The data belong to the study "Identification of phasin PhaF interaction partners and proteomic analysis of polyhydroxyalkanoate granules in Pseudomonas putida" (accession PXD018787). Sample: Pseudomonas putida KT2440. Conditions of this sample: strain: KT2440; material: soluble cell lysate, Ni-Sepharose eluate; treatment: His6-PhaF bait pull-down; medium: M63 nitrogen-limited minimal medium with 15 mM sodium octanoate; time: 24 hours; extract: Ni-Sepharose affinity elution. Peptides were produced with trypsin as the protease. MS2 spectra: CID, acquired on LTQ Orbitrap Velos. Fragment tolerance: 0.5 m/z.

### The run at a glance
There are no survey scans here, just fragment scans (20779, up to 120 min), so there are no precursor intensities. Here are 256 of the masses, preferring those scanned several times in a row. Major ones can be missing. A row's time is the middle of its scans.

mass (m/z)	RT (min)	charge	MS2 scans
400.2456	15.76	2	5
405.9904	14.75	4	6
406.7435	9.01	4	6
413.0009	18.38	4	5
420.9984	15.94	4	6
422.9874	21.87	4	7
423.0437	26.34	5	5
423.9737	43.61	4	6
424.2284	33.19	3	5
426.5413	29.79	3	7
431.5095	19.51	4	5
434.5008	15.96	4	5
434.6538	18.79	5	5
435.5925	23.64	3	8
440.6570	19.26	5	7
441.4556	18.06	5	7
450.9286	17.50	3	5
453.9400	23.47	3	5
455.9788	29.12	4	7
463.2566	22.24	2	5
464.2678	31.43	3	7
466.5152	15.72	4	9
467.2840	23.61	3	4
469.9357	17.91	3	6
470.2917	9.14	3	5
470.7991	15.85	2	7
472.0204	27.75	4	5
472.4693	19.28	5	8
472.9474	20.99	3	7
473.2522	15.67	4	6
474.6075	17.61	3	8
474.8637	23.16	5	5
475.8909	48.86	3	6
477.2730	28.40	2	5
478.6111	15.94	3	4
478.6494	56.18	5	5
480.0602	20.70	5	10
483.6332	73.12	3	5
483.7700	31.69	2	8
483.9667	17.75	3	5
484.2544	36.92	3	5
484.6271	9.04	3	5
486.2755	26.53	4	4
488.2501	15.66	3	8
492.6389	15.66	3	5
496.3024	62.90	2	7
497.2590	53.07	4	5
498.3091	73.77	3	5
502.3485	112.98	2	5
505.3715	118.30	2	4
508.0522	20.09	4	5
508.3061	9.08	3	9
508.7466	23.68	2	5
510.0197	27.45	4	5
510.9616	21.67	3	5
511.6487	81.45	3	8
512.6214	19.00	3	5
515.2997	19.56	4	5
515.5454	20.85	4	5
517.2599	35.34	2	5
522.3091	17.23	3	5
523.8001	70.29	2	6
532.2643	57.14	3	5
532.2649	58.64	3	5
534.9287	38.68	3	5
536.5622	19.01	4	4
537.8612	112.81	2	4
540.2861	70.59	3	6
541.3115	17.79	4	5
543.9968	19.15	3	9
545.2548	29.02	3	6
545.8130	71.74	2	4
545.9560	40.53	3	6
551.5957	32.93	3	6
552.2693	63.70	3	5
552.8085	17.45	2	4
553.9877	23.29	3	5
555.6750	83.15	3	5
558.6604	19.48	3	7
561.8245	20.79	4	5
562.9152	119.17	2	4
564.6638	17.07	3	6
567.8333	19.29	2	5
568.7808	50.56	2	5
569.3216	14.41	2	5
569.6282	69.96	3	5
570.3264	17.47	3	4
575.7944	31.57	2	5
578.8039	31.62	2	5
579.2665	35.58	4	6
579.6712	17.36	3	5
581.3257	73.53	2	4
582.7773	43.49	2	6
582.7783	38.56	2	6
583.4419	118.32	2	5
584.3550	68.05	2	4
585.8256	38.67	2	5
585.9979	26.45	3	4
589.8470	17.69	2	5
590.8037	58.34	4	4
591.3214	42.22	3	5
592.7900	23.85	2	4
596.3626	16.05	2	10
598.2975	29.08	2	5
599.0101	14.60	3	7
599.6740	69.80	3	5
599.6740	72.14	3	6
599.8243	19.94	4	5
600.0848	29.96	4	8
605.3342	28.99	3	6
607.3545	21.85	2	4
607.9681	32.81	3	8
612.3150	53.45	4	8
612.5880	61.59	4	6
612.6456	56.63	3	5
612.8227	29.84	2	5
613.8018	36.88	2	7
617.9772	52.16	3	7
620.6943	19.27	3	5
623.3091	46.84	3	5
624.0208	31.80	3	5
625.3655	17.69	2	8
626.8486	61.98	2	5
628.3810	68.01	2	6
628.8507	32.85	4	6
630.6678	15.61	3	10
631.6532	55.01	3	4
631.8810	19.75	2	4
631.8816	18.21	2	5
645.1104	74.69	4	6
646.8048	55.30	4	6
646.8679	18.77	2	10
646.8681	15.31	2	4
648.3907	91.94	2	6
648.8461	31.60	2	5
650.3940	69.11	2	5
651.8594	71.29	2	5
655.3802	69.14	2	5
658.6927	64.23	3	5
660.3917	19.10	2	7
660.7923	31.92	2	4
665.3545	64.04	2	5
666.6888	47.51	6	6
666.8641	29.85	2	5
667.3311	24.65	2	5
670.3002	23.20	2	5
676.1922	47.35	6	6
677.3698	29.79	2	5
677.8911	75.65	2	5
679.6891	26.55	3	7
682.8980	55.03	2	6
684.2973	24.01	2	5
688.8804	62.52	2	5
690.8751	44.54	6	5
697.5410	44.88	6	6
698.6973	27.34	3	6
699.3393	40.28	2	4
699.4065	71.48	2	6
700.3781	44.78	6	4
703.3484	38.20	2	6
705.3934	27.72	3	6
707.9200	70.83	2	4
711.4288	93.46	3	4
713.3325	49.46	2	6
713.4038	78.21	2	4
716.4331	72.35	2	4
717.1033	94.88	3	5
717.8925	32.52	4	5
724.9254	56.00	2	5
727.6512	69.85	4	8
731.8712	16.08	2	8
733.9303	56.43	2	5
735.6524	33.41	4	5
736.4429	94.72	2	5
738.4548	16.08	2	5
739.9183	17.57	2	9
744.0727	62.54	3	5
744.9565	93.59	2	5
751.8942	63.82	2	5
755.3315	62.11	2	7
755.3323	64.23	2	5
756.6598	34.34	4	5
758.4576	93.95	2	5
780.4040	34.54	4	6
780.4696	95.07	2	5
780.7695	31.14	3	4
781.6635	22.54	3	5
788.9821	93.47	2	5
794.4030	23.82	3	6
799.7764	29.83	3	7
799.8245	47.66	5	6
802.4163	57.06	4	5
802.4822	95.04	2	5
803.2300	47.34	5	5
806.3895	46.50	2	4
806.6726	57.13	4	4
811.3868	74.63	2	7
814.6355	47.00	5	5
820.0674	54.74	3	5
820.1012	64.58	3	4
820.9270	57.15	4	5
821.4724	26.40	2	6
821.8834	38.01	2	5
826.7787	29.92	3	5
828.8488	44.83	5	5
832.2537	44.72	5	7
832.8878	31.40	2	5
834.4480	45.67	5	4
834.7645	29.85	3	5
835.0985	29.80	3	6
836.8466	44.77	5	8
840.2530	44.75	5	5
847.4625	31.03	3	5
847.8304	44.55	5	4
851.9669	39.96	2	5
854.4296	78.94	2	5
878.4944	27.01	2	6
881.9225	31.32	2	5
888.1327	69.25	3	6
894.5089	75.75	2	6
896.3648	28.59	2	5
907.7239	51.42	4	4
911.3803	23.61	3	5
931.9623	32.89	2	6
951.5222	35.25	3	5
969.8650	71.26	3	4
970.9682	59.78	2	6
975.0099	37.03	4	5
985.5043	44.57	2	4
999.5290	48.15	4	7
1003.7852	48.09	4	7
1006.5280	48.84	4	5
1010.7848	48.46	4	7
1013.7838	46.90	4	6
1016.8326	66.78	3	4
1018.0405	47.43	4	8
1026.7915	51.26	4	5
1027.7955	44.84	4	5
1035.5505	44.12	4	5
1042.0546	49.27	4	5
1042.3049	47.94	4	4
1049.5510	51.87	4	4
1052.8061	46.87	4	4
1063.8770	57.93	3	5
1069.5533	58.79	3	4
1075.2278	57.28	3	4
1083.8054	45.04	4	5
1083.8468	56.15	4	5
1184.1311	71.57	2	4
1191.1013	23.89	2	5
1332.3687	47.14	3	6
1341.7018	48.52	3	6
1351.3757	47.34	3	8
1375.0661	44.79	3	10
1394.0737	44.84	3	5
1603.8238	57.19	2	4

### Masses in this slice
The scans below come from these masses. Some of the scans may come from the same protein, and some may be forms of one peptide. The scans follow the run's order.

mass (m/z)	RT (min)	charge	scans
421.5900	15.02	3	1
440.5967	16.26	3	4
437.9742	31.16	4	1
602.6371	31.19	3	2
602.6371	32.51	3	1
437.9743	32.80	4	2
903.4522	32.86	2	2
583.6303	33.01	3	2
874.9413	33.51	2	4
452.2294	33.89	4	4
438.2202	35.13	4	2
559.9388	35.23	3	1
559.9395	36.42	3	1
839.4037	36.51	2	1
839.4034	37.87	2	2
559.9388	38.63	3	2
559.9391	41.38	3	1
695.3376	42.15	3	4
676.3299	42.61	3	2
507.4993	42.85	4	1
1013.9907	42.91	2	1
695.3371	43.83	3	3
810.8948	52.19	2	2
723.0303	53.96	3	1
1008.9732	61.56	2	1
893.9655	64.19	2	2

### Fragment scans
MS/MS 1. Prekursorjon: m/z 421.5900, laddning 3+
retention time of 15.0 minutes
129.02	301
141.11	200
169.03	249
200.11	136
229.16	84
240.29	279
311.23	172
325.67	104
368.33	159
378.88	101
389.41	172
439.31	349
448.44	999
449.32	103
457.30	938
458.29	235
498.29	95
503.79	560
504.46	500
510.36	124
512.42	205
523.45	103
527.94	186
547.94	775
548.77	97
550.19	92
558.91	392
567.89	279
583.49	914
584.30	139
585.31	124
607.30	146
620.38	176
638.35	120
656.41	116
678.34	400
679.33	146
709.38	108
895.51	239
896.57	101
Sequence: PAAKPAAAKPAAAK (0.85)
Peak assignments: 129.02 (y1-H2O); 141.11 (a2); 169.03 (b2); 200.11 (y2-H2O); 229.16 (y5++); 325.67 (b11+++); 368.33 (b4); 389.41 (y13+++); 448.44 (y10++); 457.30 (y5); 458.29 (y5 isotope); 512.42 (y11++); 523.45 (b12++); 547.94 (y12++); 558.91 (b13++); 583.49 (y13++); 585.31 (y6); 607.30 (b7); 656.41 (y7); 678.34 (b8); 679.33 (b8 isotope); 895.51 (y10); 896.57 (y10 isotope)

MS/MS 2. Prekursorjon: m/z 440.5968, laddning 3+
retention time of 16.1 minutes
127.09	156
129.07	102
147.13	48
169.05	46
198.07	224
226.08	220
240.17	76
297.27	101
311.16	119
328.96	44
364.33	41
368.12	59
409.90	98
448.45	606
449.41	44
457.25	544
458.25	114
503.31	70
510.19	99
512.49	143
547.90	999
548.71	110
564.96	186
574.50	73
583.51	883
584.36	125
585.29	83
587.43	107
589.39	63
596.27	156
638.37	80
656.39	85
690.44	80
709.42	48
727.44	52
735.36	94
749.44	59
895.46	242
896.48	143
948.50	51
Sequence: [+57.0215]-APAAKPAAKPAAAK (0.80)
Peak assignments: 129.07 (b1); 147.13 (y1); 198.07 (a2); 226.08 (b2); 297.27 (b6++ or b3); 328.96 (y7++); 364.33 (y8++); 368.12 (b4); 457.25 (y5); 458.25 (y5 isotope); 503.31 (y11-H2O++); 512.49 (y11++); 547.90 (y12++); 587.43 (b13++); 596.27 (y13++); 656.39 (y7); 727.44 (y8); 735.36 (b8)

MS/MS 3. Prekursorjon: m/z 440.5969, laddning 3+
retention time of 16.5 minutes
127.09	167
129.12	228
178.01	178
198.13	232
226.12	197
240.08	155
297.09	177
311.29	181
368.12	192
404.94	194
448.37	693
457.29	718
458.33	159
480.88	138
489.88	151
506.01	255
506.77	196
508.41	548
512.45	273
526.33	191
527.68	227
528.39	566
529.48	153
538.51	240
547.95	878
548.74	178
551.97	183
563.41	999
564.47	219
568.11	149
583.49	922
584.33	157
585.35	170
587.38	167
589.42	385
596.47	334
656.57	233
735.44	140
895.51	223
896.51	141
Sequence: [+57.0215]-APAAKPAAKPAAAK (0.70)
Peak assignments: 129.12 (b1); 198.13 (a2); 226.12 (b2); 297.09 (b3 or b6++); 368.12 (b4 or b8++); 457.29 (y5); 458.33 (y5 isotope); 480.88 (b10++); 512.45 (y11++); 547.95 (y12++); 551.97 (b12++); 585.35 (y6); 587.38 (b13++); 596.47 (y13++); 735.44 (b8)

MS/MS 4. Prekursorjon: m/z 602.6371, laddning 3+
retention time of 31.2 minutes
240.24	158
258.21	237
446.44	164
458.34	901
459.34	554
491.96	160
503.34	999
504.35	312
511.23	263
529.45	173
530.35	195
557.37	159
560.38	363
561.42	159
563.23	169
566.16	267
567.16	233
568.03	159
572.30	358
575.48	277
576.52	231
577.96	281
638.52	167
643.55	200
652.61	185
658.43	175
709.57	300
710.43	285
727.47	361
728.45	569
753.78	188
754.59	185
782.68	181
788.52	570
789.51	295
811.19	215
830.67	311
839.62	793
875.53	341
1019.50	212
Sequence: [+57.0215]-KNTEKEGSSWVGGIEK (0.25); else KNTE[+57.0215]KEGSSWVGGIEK (0.25); else K[+57.0215]NTEKEGSSWVGGIEK (0.15)
The doubt is over which residue is modified.
Peak assignments, taking the likeliest candidate: 258.21 (y2-H2O); 446.44 (y4); 503.34 (y5); 504.35 (y5 isotope); 511.23 (b14+++); 530.35 (b4); 643.55 (b11-H2O++); 652.61 (b11++); 658.43 (b5); 709.57 (b13++); 753.78 (y14++); 788.52 (y7); 789.51 (y7 isotope); 811.19 (y15++); 830.67 (b15++); 875.53 (y8); 1019.50 (y10)

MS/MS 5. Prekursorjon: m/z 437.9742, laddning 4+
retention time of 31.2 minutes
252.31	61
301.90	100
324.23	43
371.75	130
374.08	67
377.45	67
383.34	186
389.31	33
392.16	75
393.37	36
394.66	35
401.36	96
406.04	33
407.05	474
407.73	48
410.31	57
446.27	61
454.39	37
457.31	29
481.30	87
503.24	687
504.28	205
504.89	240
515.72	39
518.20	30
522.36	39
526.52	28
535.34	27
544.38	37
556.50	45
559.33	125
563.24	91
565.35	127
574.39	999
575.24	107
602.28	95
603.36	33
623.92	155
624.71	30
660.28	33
Sequence: KNTEKEGSSWVGGIEK (0.90)
Peak assignments: 383.34 (b10+++); 389.31 (y3); 446.27 (y4); 481.30 (b9++); 503.24 (y5); 504.28 (y5 isotope); 565.35 (b10-H2O++); 574.39 (b10++); 602.28 (y6); 603.36 (y6 isotope); 623.92 (b11++)

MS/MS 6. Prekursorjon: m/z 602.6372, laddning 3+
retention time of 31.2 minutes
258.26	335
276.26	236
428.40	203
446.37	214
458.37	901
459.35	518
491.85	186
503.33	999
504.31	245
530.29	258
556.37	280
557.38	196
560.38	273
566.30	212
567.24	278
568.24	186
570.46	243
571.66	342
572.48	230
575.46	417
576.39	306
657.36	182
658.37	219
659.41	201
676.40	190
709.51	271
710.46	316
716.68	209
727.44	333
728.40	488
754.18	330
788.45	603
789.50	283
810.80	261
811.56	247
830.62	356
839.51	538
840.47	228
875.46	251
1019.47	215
Sequence: [+57.0215]-KNTEKEGSSWVGGIEK (0.45); else K[+57.0215]NTEKEGSSWVGGIEK (0.10); else KNTE[+57.0215]KEGSSWVGGIEK (0.10)
The doubt is over which residue is modified.
Peak assignments, taking the likeliest candidate: 276.26 (y2); 446.37 (y4); 503.33 (y5); 504.31 (y5 isotope); 530.29 (b4); 658.37 (b5); 709.51 (b13++); 754.18 (y14++); 788.45 (y7); 789.50 (y7 isotope); 810.80 (y15++); 830.62 (b15++); 875.46 (y8); 1019.47 (y10)

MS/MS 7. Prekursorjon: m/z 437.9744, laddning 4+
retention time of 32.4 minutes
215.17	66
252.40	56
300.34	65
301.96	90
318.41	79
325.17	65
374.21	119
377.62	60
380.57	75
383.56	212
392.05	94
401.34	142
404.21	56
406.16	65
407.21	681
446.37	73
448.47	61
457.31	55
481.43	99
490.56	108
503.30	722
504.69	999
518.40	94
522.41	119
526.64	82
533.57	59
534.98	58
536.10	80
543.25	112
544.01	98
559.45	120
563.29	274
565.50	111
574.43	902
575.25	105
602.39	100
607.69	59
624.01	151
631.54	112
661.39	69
Same precursor as scan 5. Shared peaks include scan 5's b9++, b10++, b11++, y4, y5 and y6.
Sequence: KNTEKEGSSWVGGIEK (0.90)
Peak assignments: 215.17 (a2); 446.37 (y4); 481.43 (b9++); 503.30 (y5); 574.43 (b10++); 602.39 (y6); 624.01 (b11++)

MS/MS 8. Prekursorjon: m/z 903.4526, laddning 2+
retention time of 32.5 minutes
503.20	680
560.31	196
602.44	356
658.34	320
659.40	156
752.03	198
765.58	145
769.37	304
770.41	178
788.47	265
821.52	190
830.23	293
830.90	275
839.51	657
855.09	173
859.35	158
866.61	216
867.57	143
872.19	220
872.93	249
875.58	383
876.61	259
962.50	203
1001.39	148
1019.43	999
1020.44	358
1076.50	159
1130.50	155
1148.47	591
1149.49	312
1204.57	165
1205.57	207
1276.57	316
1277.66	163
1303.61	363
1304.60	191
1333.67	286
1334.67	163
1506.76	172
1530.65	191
Sequence: KNTEK[+57.0215]EGSSWVGGIEK (0.20); else KNTE[+57.0215]KEGSSWVGGIEK (0.20); else [+57.0215]-KNTEKEGSSWVGGIEK (0.15)
The doubt is over which residue is modified.
Peak assignments, taking the likeliest candidate: 503.20 (y5); 602.44 (y6); 658.34 (b5); 659.40 (b5 isotope); 769.37 (b6-H2O); 788.47 (y7); 839.51 (y15++); 875.58 (y8); 876.61 (y8 isotope); 962.50 (y9); 1001.39 (b9-NH3 or y10-H2O); 1019.43 (y10); 1020.44 (y10 isotope); 1130.50 (y11-H2O); 1148.47 (y11); 1149.49 (y11 isotope); 1204.57 (b10); 1303.61 (b11); 1304.60 (b11 isotope); 1333.67 (y12); 1334.67 (y12 isotope); 1530.65 (b14)

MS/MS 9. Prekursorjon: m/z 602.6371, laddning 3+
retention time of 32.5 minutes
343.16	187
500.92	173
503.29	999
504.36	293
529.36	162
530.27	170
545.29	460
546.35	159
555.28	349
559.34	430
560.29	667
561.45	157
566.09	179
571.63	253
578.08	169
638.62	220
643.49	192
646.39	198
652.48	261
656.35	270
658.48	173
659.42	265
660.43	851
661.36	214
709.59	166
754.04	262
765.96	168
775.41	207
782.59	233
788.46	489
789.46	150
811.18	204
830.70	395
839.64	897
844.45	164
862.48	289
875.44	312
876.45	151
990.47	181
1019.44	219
Sequence: KNTE[+57.0215]KEGSSWVGGIEK (0.30); else [+57.0215]-KNTEKEGSSWVGGIEK (0.25); else K[+57.0215]NTEKEGSSWVGGIEK (0.10)
The doubt is over which residue is modified.
Peak assignments, taking the likeliest candidate: 500.92 (b9-H2O++); 503.29 (y5); 504.36 (y5 isotope); 530.27 (b4); 560.29 (y15+++); 643.49 (b11-H2O++); 652.48 (b11++); 658.48 (b5); 709.59 (b13++); 765.96 (b14++); 782.59 (y14++); 788.46 (y7); 789.46 (y7 isotope); 830.70 (b15++); 839.64 (y15++); 844.45 (b7); 875.44 (y8); 876.45 (y8 isotope); 1019.44 (y10)

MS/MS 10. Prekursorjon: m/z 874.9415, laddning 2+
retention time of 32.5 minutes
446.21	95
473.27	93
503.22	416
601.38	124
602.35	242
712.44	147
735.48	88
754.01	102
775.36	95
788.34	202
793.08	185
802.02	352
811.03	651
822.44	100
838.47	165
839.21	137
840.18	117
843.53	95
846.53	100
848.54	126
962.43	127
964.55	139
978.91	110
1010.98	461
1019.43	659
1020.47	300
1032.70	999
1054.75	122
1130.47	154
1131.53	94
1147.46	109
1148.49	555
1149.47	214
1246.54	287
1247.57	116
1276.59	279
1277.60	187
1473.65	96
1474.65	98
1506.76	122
Same neutral mass as scan 7, in a different charge state and at about the same time. The peaks in common include scan 7's y4, y5 and y6.
Sequence: KNTEKEGSSWVGGIEK (0.99)
Peak assignments: 446.21 (y4); 473.27 (b4); 503.22 (y5); 601.38 (b5); 602.35 (y6); 712.44 (b6-H2O); 754.01 (y14++); 788.34 (y7); 802.02 (b15++ or y15-H2O++); 811.03 (y15++); 962.43 (y9); 1019.43 (y10); 1020.47 (y10 isotope); 1130.47 (b10-NH3 or y11-H2O); 1147.46 (b10); 1148.49 (y11); 1149.47 (y11 isotope); 1246.54 (b11); 1247.57 (b11 isotope); 1276.59 (y12); 1277.60 (y12 isotope); 1473.65 (b14); 1474.65 (b14 isotope); 1506.76 (y14)

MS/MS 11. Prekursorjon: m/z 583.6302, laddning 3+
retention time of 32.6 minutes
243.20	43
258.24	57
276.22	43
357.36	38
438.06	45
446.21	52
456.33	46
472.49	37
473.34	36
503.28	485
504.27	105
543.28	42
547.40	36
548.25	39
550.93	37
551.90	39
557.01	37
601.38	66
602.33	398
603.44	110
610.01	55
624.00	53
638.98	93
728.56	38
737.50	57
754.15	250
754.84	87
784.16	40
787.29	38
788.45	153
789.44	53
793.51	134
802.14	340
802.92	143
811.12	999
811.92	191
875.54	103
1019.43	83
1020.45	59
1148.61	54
The same neutral mass as scan 7, in a different charge state and at about the same time. Recurring here: that scan's b11++, y4, y5 and y6.
Sequence: KNTEKEGSSWVGGIEK (0.99)
Peak assignments: 243.20 (b2); 258.24 (y2-H2O); 276.22 (y2); 446.21 (y4); 503.28 (y5); 504.27 (y5 isotope); 601.38 (b5); 602.33 (y6); 603.44 (y6 isotope); 624.00 (b11++); 638.98 (y12++); 728.56 (b14-H2O++); 737.50 (b14++); 754.15 (y14++); 787.29 (b7); 788.45 (y7); 789.44 (y7 isotope); 802.14 (b15++); 811.12 (y15++); 875.54 (y8); 1019.43 (y10); 1020.45 (y10 isotope); 1148.61 (y11)

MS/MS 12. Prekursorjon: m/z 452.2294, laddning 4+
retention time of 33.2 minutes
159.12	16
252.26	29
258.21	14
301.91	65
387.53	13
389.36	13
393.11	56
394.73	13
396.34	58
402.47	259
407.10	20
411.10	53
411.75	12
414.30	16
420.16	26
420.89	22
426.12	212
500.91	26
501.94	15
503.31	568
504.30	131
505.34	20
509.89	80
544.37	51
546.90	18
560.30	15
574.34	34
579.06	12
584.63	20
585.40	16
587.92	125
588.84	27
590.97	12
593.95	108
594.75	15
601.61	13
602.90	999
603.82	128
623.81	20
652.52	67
Sequence: [+57.0215]-KNTEKEGSSWVGGIEK (0.10); else KNTE[+57.0215]KEGSSWVGGIEK (0.10); else KNTEK[+57.0215]EGSSWVGGIEK (0.10); else K[+57.0215]NTEKEGSSWVGGIEK (0.05)
The doubt is over which residue is modified.
Peak assignments, taking the likeliest candidate: 252.26 (y5++); 301.91 (y6++); 402.47 (b10+++); 503.31 (y5); 504.30 (y5 isotope); 509.89 (b9++); 593.95 (b10-H2O++); 602.90 (b10++); 652.52 (b11++)

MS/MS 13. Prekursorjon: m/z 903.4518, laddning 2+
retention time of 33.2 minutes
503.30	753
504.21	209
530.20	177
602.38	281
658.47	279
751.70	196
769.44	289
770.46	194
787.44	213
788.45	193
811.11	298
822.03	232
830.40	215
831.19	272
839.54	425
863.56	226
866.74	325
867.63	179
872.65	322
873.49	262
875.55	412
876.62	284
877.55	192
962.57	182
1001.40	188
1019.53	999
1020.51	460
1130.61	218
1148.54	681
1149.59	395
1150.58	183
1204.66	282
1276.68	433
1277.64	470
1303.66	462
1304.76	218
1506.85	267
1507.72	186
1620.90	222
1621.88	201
Relative to scan 11, the neutral mass is about 57.02 Da heavier. Recurring here: that scan's y5, y6, y8, y10, y11 and y15++. Moved by the same mass, divided by the ion's charge: that scan's b5 to 658.47, b15++ to 830.40.
Sequence: [+57.0215]-KNTEKEGSSWVGGIEK (0.65); else K[+57.0215]NTEKEGSSWVGGIEK (0.20)
The doubt is over which residue is modified.
Peak assignments, taking the likeliest candidate: 503.30 (y5); 504.21 (y5 isotope); 530.20 (b4); 602.38 (y6); 658.47 (b5); 769.44 (b6-H2O); 787.44 (b6); 811.11 (y15++); 830.40 (b15++); 875.55 (y8); 876.62 (y8 isotope); 962.57 (y9); 1001.40 (b9-NH3 or y10-H2O); 1019.53 (y10); 1020.51 (y10 isotope); 1130.61 (y11-H2O); 1148.54 (y11); 1149.59 (y11 isotope); 1204.66 (b10); 1276.68 (y12); 1303.66 (b11); 1304.76 (b11 isotope); 1506.85 (y14); 1507.72 (y14 isotope); 1620.90 (y15); 1621.88 (y15 isotope)

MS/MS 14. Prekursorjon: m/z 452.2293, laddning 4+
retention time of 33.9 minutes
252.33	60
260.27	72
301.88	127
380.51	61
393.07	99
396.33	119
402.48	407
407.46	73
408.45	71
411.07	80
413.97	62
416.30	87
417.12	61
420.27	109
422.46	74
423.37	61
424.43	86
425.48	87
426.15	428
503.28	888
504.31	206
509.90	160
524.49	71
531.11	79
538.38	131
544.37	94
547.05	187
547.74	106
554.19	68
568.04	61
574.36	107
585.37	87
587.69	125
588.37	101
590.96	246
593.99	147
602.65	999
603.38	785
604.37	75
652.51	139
Sequence: KNTEKE[+57.0215]GSSWVGGIEK (0.10); else KNTE[+57.0215]KEGSSWVGGIEK (0.05); else KNTEK[+57.0215]EGSSWVGGIEK (0.05); else K[+57.0215]NTEKEGSSWVGGIEK (0.05)
The doubt is over which residue is modified.
Peak assignments, taking the likeliest candidate: 252.33 (y5++); 402.48 (b10+++); 503.28 (y5); 504.31 (y5 isotope); 509.90 (b9++); 585.37 (y6-NH3); 602.65 (b10++ or y6); 652.51 (b11++)

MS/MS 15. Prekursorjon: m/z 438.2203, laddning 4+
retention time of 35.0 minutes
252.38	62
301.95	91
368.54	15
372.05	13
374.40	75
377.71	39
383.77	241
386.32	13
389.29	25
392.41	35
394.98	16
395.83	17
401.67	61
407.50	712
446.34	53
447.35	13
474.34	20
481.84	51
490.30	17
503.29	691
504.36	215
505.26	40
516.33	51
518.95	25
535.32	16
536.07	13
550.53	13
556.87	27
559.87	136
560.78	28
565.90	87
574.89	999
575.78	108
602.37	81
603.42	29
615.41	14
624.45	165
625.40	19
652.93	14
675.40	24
Against scan 11, the neutral mass is about 0.98 Da heavier. Shared peaks include scan 11's b11++, y4 and y5.
Sequence: KN[+0.9840]TEKEGSSWVGGIEK (0.90)
Peak assignments: 252.38 (y5++); 301.95 (b5++ or y6++); 383.77 (b10+++); 389.29 (y3); 446.34 (y4); 447.35 (y4 isotope); 474.34 (b4); 503.29 (y5); 504.36 (y5 isotope); 565.90 (b10-H2O++ or y11-H2O++); 574.89 (y11++ or b10++); 602.37 (y6 or b5); 624.45 (b11++)

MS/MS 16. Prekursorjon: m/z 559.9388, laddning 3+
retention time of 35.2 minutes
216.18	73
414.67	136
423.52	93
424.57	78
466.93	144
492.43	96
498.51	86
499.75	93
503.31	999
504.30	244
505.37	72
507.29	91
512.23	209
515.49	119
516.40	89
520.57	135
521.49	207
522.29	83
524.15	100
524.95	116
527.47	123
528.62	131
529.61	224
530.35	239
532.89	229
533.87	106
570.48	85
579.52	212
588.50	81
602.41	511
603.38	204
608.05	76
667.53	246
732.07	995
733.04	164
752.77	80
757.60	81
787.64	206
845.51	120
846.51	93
Sequence: NTEK[+57.0215]EGSSWVGGIEK (0.25); else NTEKE[+57.0215]GSSWVGGIEK (0.15); else NTE[+57.0215]KEGSSWVGGIEK (0.05)
The doubt is over which residue is modified.
Peak assignments, taking the likeliest candidate: 216.18 (b2); 503.31 (y5); 504.30 (y5 isotope); 512.23 (b4-H2O); 530.35 (b4); 579.52 (b10-H2O++); 588.50 (b10++); 602.41 (y6); 603.38 (y6 isotope); 608.05 (b11-H2O++); 667.53 (y12++); 732.07 (y13++); 757.60 (b14-H2O++)

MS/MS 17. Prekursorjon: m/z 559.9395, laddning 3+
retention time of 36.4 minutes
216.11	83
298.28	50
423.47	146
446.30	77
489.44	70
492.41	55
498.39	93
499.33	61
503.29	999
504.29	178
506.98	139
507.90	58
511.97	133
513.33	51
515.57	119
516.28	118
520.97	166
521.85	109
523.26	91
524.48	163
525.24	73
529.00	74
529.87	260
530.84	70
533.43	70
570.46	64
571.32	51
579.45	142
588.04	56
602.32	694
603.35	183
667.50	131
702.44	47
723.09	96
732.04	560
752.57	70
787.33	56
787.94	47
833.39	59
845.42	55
Sequence: NTEKE[+57.0215]GSSWVGGIEK (0.25); else NTEK[+57.0215]EGSSWVGGIEK (0.25)
The doubt is over which residue is modified.
Peak assignments, taking the likeliest candidate: 216.11 (b2); 446.30 (y4); 503.29 (y5); 504.29 (y5 isotope); 529.87 (b9-H2O++); 579.45 (b10-H2O++); 602.32 (y6); 667.50 (y12++); 723.09 (y13-H2O++); 732.04 (y13++)

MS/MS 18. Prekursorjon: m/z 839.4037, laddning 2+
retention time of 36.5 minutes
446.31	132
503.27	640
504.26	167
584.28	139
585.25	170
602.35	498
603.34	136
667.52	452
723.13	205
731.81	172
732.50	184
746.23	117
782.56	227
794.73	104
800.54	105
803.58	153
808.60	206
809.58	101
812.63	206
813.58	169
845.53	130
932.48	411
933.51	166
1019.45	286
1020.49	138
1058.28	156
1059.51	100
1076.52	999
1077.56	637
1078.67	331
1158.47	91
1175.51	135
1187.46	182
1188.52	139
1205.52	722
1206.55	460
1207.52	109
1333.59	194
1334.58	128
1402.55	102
Sequence: unidentified

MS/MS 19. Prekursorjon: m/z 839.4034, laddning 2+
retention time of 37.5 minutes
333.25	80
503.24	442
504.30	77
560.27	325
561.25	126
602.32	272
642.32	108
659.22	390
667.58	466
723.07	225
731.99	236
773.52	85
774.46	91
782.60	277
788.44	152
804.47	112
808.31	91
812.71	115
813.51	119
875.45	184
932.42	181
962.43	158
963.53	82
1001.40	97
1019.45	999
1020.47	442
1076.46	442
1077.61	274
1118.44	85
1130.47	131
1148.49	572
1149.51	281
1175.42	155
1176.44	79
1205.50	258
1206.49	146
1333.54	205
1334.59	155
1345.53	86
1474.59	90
Sequence: unassigned

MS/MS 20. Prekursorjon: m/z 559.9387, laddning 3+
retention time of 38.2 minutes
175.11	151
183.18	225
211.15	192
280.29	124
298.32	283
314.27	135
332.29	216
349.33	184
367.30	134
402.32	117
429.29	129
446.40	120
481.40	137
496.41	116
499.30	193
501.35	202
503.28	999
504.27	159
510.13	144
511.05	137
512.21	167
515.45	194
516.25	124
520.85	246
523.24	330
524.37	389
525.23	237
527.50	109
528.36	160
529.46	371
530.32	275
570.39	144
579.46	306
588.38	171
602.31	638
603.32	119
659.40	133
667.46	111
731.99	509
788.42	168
Sequence: none found

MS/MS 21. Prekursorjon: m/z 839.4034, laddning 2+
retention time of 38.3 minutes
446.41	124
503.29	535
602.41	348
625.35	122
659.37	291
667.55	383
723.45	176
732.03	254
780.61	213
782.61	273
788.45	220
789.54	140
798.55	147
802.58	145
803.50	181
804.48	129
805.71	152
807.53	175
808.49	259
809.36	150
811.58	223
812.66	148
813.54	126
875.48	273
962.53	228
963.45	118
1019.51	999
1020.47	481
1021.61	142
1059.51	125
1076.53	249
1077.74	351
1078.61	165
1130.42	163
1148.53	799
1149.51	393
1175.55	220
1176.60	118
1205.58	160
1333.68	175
Sequence: NTEK[+57.0215]EGSSWVGGIEK (0.50); else NTEKE[+57.0215]GSSWVGGIEK (0.25)
The doubt is over which residue is modified.
Peak assignments, taking the likeliest candidate: 446.41 (y4); 503.29 (y5); 602.41 (y6); 659.37 (b5); 667.55 (y12++); 732.03 (y13++); 782.61 (y14++); 788.45 (y7); 789.54 (y7 isotope); 803.50 (b7); 875.48 (y8); 962.53 (y9); 963.45 (y9 isotope); 1019.51 (y10); 1020.47 (y10 isotope); 1059.51 (b9-NH3); 1076.53 (b9); 1148.53 (y11); 1149.51 (y11 isotope); 1175.55 (b10); 1176.60 (b10 isotope); 1333.68 (y12)

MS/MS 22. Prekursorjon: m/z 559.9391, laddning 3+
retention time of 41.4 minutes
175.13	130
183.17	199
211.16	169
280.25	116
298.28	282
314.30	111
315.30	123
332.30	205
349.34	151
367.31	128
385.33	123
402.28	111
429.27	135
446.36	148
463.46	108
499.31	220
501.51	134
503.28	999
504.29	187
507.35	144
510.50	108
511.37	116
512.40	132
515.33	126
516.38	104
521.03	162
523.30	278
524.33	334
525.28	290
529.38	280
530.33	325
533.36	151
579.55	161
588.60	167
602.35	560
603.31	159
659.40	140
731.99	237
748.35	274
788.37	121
Sequence: NTE[+57.0215]KEGSSWVGGIEK (0.25); else NTEK[+57.0215]EGSSWVGGIEK (0.20); else NTEKE[+57.0215]GSSWVGGIEK (0.15); else [+57.0215]-NTEKEGSSWVGGIEK (0.15)
The doubt is over which residue is modified.
Peak assignments, taking the likeliest candidate: 402.28 (b3 or b7++); 429.27 (y4-NH3 or y8-H2O++); 446.36 (y4); 503.28 (y5); 504.29 (y5 isotope); 510.50 (y10++); 530.33 (b4); 588.60 (b10++); 602.35 (y6); 603.31 (y6 isotope); 659.40 (b5); 731.99 (y13++)

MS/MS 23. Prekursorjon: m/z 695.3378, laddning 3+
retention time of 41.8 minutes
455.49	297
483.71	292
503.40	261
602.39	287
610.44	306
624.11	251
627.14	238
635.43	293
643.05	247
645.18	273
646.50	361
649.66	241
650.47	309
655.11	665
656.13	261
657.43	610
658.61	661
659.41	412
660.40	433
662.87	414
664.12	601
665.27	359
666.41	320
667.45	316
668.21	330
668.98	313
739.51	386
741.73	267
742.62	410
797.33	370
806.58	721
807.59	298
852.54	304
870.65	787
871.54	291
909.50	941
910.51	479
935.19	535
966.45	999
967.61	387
Sequence: NTEKEGSSWVGGIEK[+57.0215]YSR (0.60); else NTEKEGSSWVGGIE[+57.0215]KYSR (0.10)
The doubt is over which residue is modified.
Peak assignments, taking the likeliest candidate: 455.49 (y7++); 602.39 (b5); 610.44 (y4); 624.11 (y16+++); 739.51 (y5); 806.58 (y14++); 852.54 (y6); 870.65 (y15++); 909.50 (y7); 910.51 (y7 isotope); 935.19 (y16++); 966.45 (y8); 967.61 (y8 isotope)

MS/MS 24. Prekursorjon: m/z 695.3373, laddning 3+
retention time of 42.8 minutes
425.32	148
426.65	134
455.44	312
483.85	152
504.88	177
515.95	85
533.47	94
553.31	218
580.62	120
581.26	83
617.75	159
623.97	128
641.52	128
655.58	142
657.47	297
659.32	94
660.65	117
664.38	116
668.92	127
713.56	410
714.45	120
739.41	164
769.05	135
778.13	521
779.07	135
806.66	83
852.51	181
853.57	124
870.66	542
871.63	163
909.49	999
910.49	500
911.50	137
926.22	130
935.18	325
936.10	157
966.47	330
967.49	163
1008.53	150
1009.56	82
Sequence: no confident match

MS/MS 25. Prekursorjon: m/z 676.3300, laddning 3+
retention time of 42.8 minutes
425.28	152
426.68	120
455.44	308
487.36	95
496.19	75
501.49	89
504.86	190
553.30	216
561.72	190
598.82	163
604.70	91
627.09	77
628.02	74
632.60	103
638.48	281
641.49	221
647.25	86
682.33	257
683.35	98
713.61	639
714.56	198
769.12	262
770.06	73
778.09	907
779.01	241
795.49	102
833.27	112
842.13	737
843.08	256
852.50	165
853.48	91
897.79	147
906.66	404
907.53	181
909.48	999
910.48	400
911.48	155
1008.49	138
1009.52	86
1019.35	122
Sequence: NTEKEGSSWVGGIEKYSR (0.99)
Peak assignments: 425.28 (y3); 426.68 (y7++); 455.44 (y8++); 504.86 (y9++); 553.30 (y4); 641.49 (y11++); 682.33 (y5); 683.35 (y5 isotope); 713.61 (y13++); 778.09 (y14++); 795.49 (y6); 833.27 (b8); 842.13 (y15++); 852.50 (y7); 853.48 (y7 isotope); 906.66 (y16++); 909.48 (y8); 910.48 (y8 isotope); 1008.49 (y9); 1009.52 (y9 isotope); 1019.35 (b9)

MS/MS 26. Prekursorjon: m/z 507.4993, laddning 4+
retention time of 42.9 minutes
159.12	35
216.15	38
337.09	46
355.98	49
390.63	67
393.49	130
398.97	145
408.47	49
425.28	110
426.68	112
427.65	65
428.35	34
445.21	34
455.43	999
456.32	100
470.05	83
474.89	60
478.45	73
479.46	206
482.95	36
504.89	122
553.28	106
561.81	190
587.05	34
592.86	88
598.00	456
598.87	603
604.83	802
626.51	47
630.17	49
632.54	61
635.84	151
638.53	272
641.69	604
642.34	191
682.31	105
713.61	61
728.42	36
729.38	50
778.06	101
The same neutral mass as scan 25, in a different charge state and at about the same time. Recurring here: that scan's y4, y5, y7++, y8++, y9++, y11++, y13++ and y14++.
Sequence: NTEKEGSSWVGGIEKYSR (0.99)
Peak assignments: 159.12 (W immonium); 216.15 (b2); 398.97 (y10+++); 425.28 (y3); 426.68 (y7++); 445.21 (a4); 455.43 (y8++); 504.89 (y9++); 553.28 (y4); 561.81 (y15+++); 598.00 (y10++); 604.83 (y16+++); 638.53 (y17+++); 641.69 (y11++); 642.34 (b6-NH3); 682.31 (y5); 713.61 (y13++); 728.42 (b7-H2O); 778.06 (y14++)

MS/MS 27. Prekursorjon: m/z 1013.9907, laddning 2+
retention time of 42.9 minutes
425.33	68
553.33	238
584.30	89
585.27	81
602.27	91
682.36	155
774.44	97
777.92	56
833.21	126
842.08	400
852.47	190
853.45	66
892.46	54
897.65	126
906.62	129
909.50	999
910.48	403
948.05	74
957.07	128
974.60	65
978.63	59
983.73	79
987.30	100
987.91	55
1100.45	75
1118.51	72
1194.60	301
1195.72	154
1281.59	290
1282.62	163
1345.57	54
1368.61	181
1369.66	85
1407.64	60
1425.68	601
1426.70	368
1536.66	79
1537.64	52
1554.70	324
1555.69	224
Same neutral mass as scan 26, in a different charge state and at about the same time. The peaks in common include scan 26's y3, y4, y5 and y14++.
Sequence: NTEKEGSSWVGGIEKYSR (0.99)
Peak assignments: 425.33 (y3); 553.33 (y4); 584.30 (b5-H2O); 602.27 (b5); 682.36 (y5); 777.92 (y14++); 833.21 (b8); 842.08 (y15++); 852.47 (y7); 853.45 (y7 isotope); 892.46 (y8-NH3); 897.65 (y16-H2O++); 906.62 (y16++); 909.50 (y8); 910.48 (y8 isotope); 948.05 (y17-H2O++); 957.07 (y17++); 1100.45 (b10-H2O); 1118.51 (b10); 1194.60 (y10); 1195.72 (y10 isotope); 1281.59 (y11); 1282.62 (y11 isotope); 1345.57 (b13); 1368.61 (y12); 1369.66 (y12 isotope); 1407.64 (y13-H2O); 1425.68 (y13); 1426.70 (y13 isotope); 1536.66 (y14-H2O); 1554.70 (y14); 1555.69 (y14 isotope)

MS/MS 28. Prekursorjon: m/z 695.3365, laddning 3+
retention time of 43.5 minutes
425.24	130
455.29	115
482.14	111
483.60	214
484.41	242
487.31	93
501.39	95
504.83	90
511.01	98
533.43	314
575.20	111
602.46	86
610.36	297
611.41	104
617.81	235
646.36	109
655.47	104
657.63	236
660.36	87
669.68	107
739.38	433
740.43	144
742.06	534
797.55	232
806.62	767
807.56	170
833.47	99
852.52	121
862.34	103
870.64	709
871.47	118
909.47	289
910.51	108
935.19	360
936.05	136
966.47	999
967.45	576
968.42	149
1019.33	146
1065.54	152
Relative to scan 25, this peptide measures about 57.02 Da heavier. Recurring here: scan 25's b8 and y3. Moved by the same mass: scan 25's y4 to 610.36, y5 to 739.38, y6 to 852.52, y7 to 909.47, y8 to 966.47.
Sequence: NTEKEGSSWVGGIEK[+57.0215]YSR (0.65); else NTEKEGSSWVGGIE[+57.0215]KYSR (0.05)
The doubt is over which residue is modified.
Peak assignments, taking the likeliest candidate: 425.24 (y3); 455.29 (y7++ or b4-H2O); 501.39 (b9-H2O++); 533.43 (y9++); 610.36 (y4); 611.41 (y4 isotope); 657.63 (y17+++); 739.38 (y5); 740.43 (y5 isotope); 742.06 (y13++); 797.55 (y14-H2O++); 806.62 (y14++); 833.47 (b8); 852.52 (y6); 870.64 (y15++); 909.47 (y7); 910.51 (y7 isotope); 935.19 (y16++); 966.47 (y8); 967.45 (y8 isotope); 1065.54 (y9)

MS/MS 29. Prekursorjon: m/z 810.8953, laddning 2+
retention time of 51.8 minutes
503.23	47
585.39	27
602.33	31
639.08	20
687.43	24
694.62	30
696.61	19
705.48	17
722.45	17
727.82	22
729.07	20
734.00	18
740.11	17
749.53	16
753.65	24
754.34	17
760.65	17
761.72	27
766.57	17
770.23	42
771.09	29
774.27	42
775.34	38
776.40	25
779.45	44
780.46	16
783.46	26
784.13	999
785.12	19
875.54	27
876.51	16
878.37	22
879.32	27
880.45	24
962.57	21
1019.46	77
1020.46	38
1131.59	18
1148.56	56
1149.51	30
Compared with scan 10, the neutral mass is about 128.09 Da lighter. The peaks in common include that scan's y5, y9 and y11.
Sequence: NTEKEGSSWVGGIEK (0.99)
Peak assignments: 503.23 (y5); 875.54 (y8); 876.51 (y8 isotope); 962.57 (y9); 1148.56 (y11); 1149.51 (y11 isotope)

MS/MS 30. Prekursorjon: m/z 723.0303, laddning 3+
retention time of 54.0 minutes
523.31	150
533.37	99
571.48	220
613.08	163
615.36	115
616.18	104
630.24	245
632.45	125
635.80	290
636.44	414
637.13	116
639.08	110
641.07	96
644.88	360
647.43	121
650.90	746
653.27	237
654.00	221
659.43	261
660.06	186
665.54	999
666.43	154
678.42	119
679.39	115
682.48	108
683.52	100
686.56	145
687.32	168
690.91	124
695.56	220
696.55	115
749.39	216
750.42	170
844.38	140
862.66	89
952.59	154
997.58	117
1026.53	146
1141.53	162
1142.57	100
Sequence: SHVQVVTFQPTVSYAFNDK (0.90)
Peak assignments: 523.31 (y4); 533.37 (b5-H2O); 571.48 (y10++); 613.08 (b11++); 635.80 (y11++); 844.38 (y7); 1026.53 (b9); 1141.53 (y10); 1142.57 (y10 isotope)

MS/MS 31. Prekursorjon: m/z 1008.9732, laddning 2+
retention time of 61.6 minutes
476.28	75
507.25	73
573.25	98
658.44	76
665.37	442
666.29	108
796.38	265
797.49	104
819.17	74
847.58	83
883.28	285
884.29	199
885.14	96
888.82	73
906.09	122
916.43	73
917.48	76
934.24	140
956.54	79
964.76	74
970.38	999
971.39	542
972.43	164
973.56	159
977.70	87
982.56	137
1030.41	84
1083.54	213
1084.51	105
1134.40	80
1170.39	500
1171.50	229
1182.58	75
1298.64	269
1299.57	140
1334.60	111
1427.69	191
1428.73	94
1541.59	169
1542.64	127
Sequence: SGFALNEQSISSMGTGFAGR (0.99)
Peak assignments: 476.28 (b5); 507.25 (y5); 573.25 (b6-NH3); 665.37 (y7); 666.29 (y7 isotope); 796.38 (y8); 797.49 (y8 isotope); 847.58 (b8); 883.28 (y9); 884.29 (y9 isotope); 916.43 (b9-H2O); 917.48 (b9-NH3); 934.24 (b9); 956.54 (y19-H2O++); 970.38 (y10); 971.39 (y10 isotope); 1030.41 (b10-NH3); 1083.54 (y11); 1084.51 (y11 isotope); 1134.40 (b11); 1170.39 (y12); 1171.50 (y12 isotope); 1298.64 (y13); 1299.57 (y13 isotope); 1334.60 (b13-H2O); 1427.69 (y14); 1428.73 (y14 isotope); 1541.59 (y15); 1542.64 (y15 isotope)

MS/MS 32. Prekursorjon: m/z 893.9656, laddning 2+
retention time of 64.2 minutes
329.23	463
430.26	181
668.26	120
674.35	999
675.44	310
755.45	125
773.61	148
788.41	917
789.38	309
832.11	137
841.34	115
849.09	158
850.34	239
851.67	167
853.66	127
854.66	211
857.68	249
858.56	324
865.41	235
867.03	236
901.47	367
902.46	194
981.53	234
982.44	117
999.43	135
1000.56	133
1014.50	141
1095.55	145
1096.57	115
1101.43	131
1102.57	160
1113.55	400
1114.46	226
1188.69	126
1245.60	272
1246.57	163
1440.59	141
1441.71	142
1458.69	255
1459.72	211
Sequence: IEGELGSSLINPFTPGR (0.99)
Peak assignments: 329.23 (y3); 430.26 (y4); 668.26 (b7-H2O); 674.35 (y6); 675.44 (y6 isotope); 788.41 (y7); 789.38 (y7 isotope); 901.47 (y8); 902.46 (y8 isotope); 981.53 (b10-H2O); 982.44 (b10-H2O isotope); 999.43 (b10); 1014.50 (y9); 1095.55 (b11-H2O); 1113.55 (b11); 1114.46 (b11 isotope); 1188.69 (y11); 1245.60 (y12); 1246.57 (y12 isotope); 1441.71 (b14-NH3); 1458.69 (b14); 1459.72 (b14 isotope)

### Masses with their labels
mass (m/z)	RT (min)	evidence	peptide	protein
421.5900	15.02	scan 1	PAAKPAAAKPAAAK	-
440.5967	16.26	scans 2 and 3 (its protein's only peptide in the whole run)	[+57.0215]-APAAKPAAKPAAAK (uncertain)	Transcriptional regulator (A5VWY0), if the peptide is right (rests on one peptide)
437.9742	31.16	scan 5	KNTEKEGSSWVGGIEK	Polyhydroxyalkanoate granule-associated protein GA2 (Q88D21)
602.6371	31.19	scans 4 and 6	[+57.0215]-KNTEKEGSSWVGGIEK (only a guess)	Polyhydroxyalkanoate granule-associated protein GA2 (Q88D21), if the peptide is right
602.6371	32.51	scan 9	KNTE[+57.0215]KEGSSWVGGIEK (only a guess)	Polyhydroxyalkanoate granule-associated protein GA2 (Q88D21), if the peptide is right
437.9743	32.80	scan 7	KNTEKEGSSWVGGIEK	Polyhydroxyalkanoate granule-associated protein GA2 (Q88D21)
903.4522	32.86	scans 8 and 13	[+57.0215]-KNTEKEGSSWVGGIEK (site uncertain)	Polyhydroxyalkanoate granule-associated protein GA2 (Q88D21)
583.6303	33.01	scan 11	KNTEKEGSSWVGGIEK	Polyhydroxyalkanoate granule-associated protein GA2 (Q88D21)
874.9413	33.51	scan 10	KNTEKEGSSWVGGIEK	Polyhydroxyalkanoate granule-associated protein GA2 (Q88D21)
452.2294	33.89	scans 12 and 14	KNTEKE[+57.0215]GSSWVGGIEK (only a guess)	Polyhydroxyalkanoate granule-associated protein GA2 (Q88D21), if the peptide is right
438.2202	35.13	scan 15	KN[+0.9840]TEKEGSSWVGGIEK	Polyhydroxyalkanoate granule-associated protein GA2 (Q88D21)
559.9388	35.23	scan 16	NTEK[+57.0215]EGSSWVGGIEK (only a guess)	Polyhydroxyalkanoate granule-associated protein GA2 (Q88D21), if the peptide is right
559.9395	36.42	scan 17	NTEKE[+57.0215]GSSWVGGIEK (only a guess)	Polyhydroxyalkanoate granule-associated protein GA2 (Q88D21), if the peptide is right
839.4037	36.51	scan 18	not assigned	-
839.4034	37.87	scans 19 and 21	NTEK[+57.0215]EGSSWVGGIEK (only a guess)	Polyhydroxyalkanoate granule-associated protein GA2 (Q88D21), if the peptide is right
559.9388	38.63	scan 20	not assigned	-
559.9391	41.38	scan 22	NTE[+57.0215]KEGSSWVGGIEK (only a guess)	Polyhydroxyalkanoate granule-associated protein GA2 (Q88D21), if the peptide is right
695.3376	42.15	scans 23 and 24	NTEKEGSSWVGGIEK[+57.0215]YSR (uncertain)	Polyhydroxyalkanoate granule-associated protein GA2 (Q88D21), if the peptide is right
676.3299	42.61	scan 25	NTEKEGSSWVGGIEKYSR	Polyhydroxyalkanoate granule-associated protein GA2 (Q88D21)
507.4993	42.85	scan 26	NTEKEGSSWVGGIEKYSR	Polyhydroxyalkanoate granule-associated protein GA2 (Q88D21)
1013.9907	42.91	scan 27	NTEKEGSSWVGGIEKYSR	Polyhydroxyalkanoate granule-associated protein GA2 (Q88D21)
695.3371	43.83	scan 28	NTEKEGSSWVGGIEK[+57.0215]YSR (uncertain)	Polyhydroxyalkanoate granule-associated protein GA2 (Q88D21), if the peptide is right
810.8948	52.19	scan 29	NTEKEGSSWVGGIEK	Polyhydroxyalkanoate granule-associated protein GA2 (Q88D21)
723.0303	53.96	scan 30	SHVQVVTFQPTVSYAFNDK	Long-chain fatty acid transporter (Q88M85)
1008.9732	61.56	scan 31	SGFALNEQSISSMGTGFAGR	Long-chain fatty acid transporter (Q88M85)
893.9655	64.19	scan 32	IEGELGSSLINPFTPGR	Long-chain fatty acid transporter (Q88M85)

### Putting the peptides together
- Scans 5, 7, 10, 11, 13, 15, 25, 26, 27 and 29: 3 peptides of Polyhydroxyalkanoate granule-associated protein GA2 (PP_5007, Q88D21). These scans cover residues 5-23 of its 261 residues. Scans 4, 6, 8, 9, 12, 14, 16, 17, 21, 22, 23 and 28 may belong here too.
- Scans 30, 31 and 32: 3 peptides of Long-chain fatty acid transporter (PP_1689, Q88M85). These scans cover residues 24-43, 144-162 and 174-190 of its 421 residues.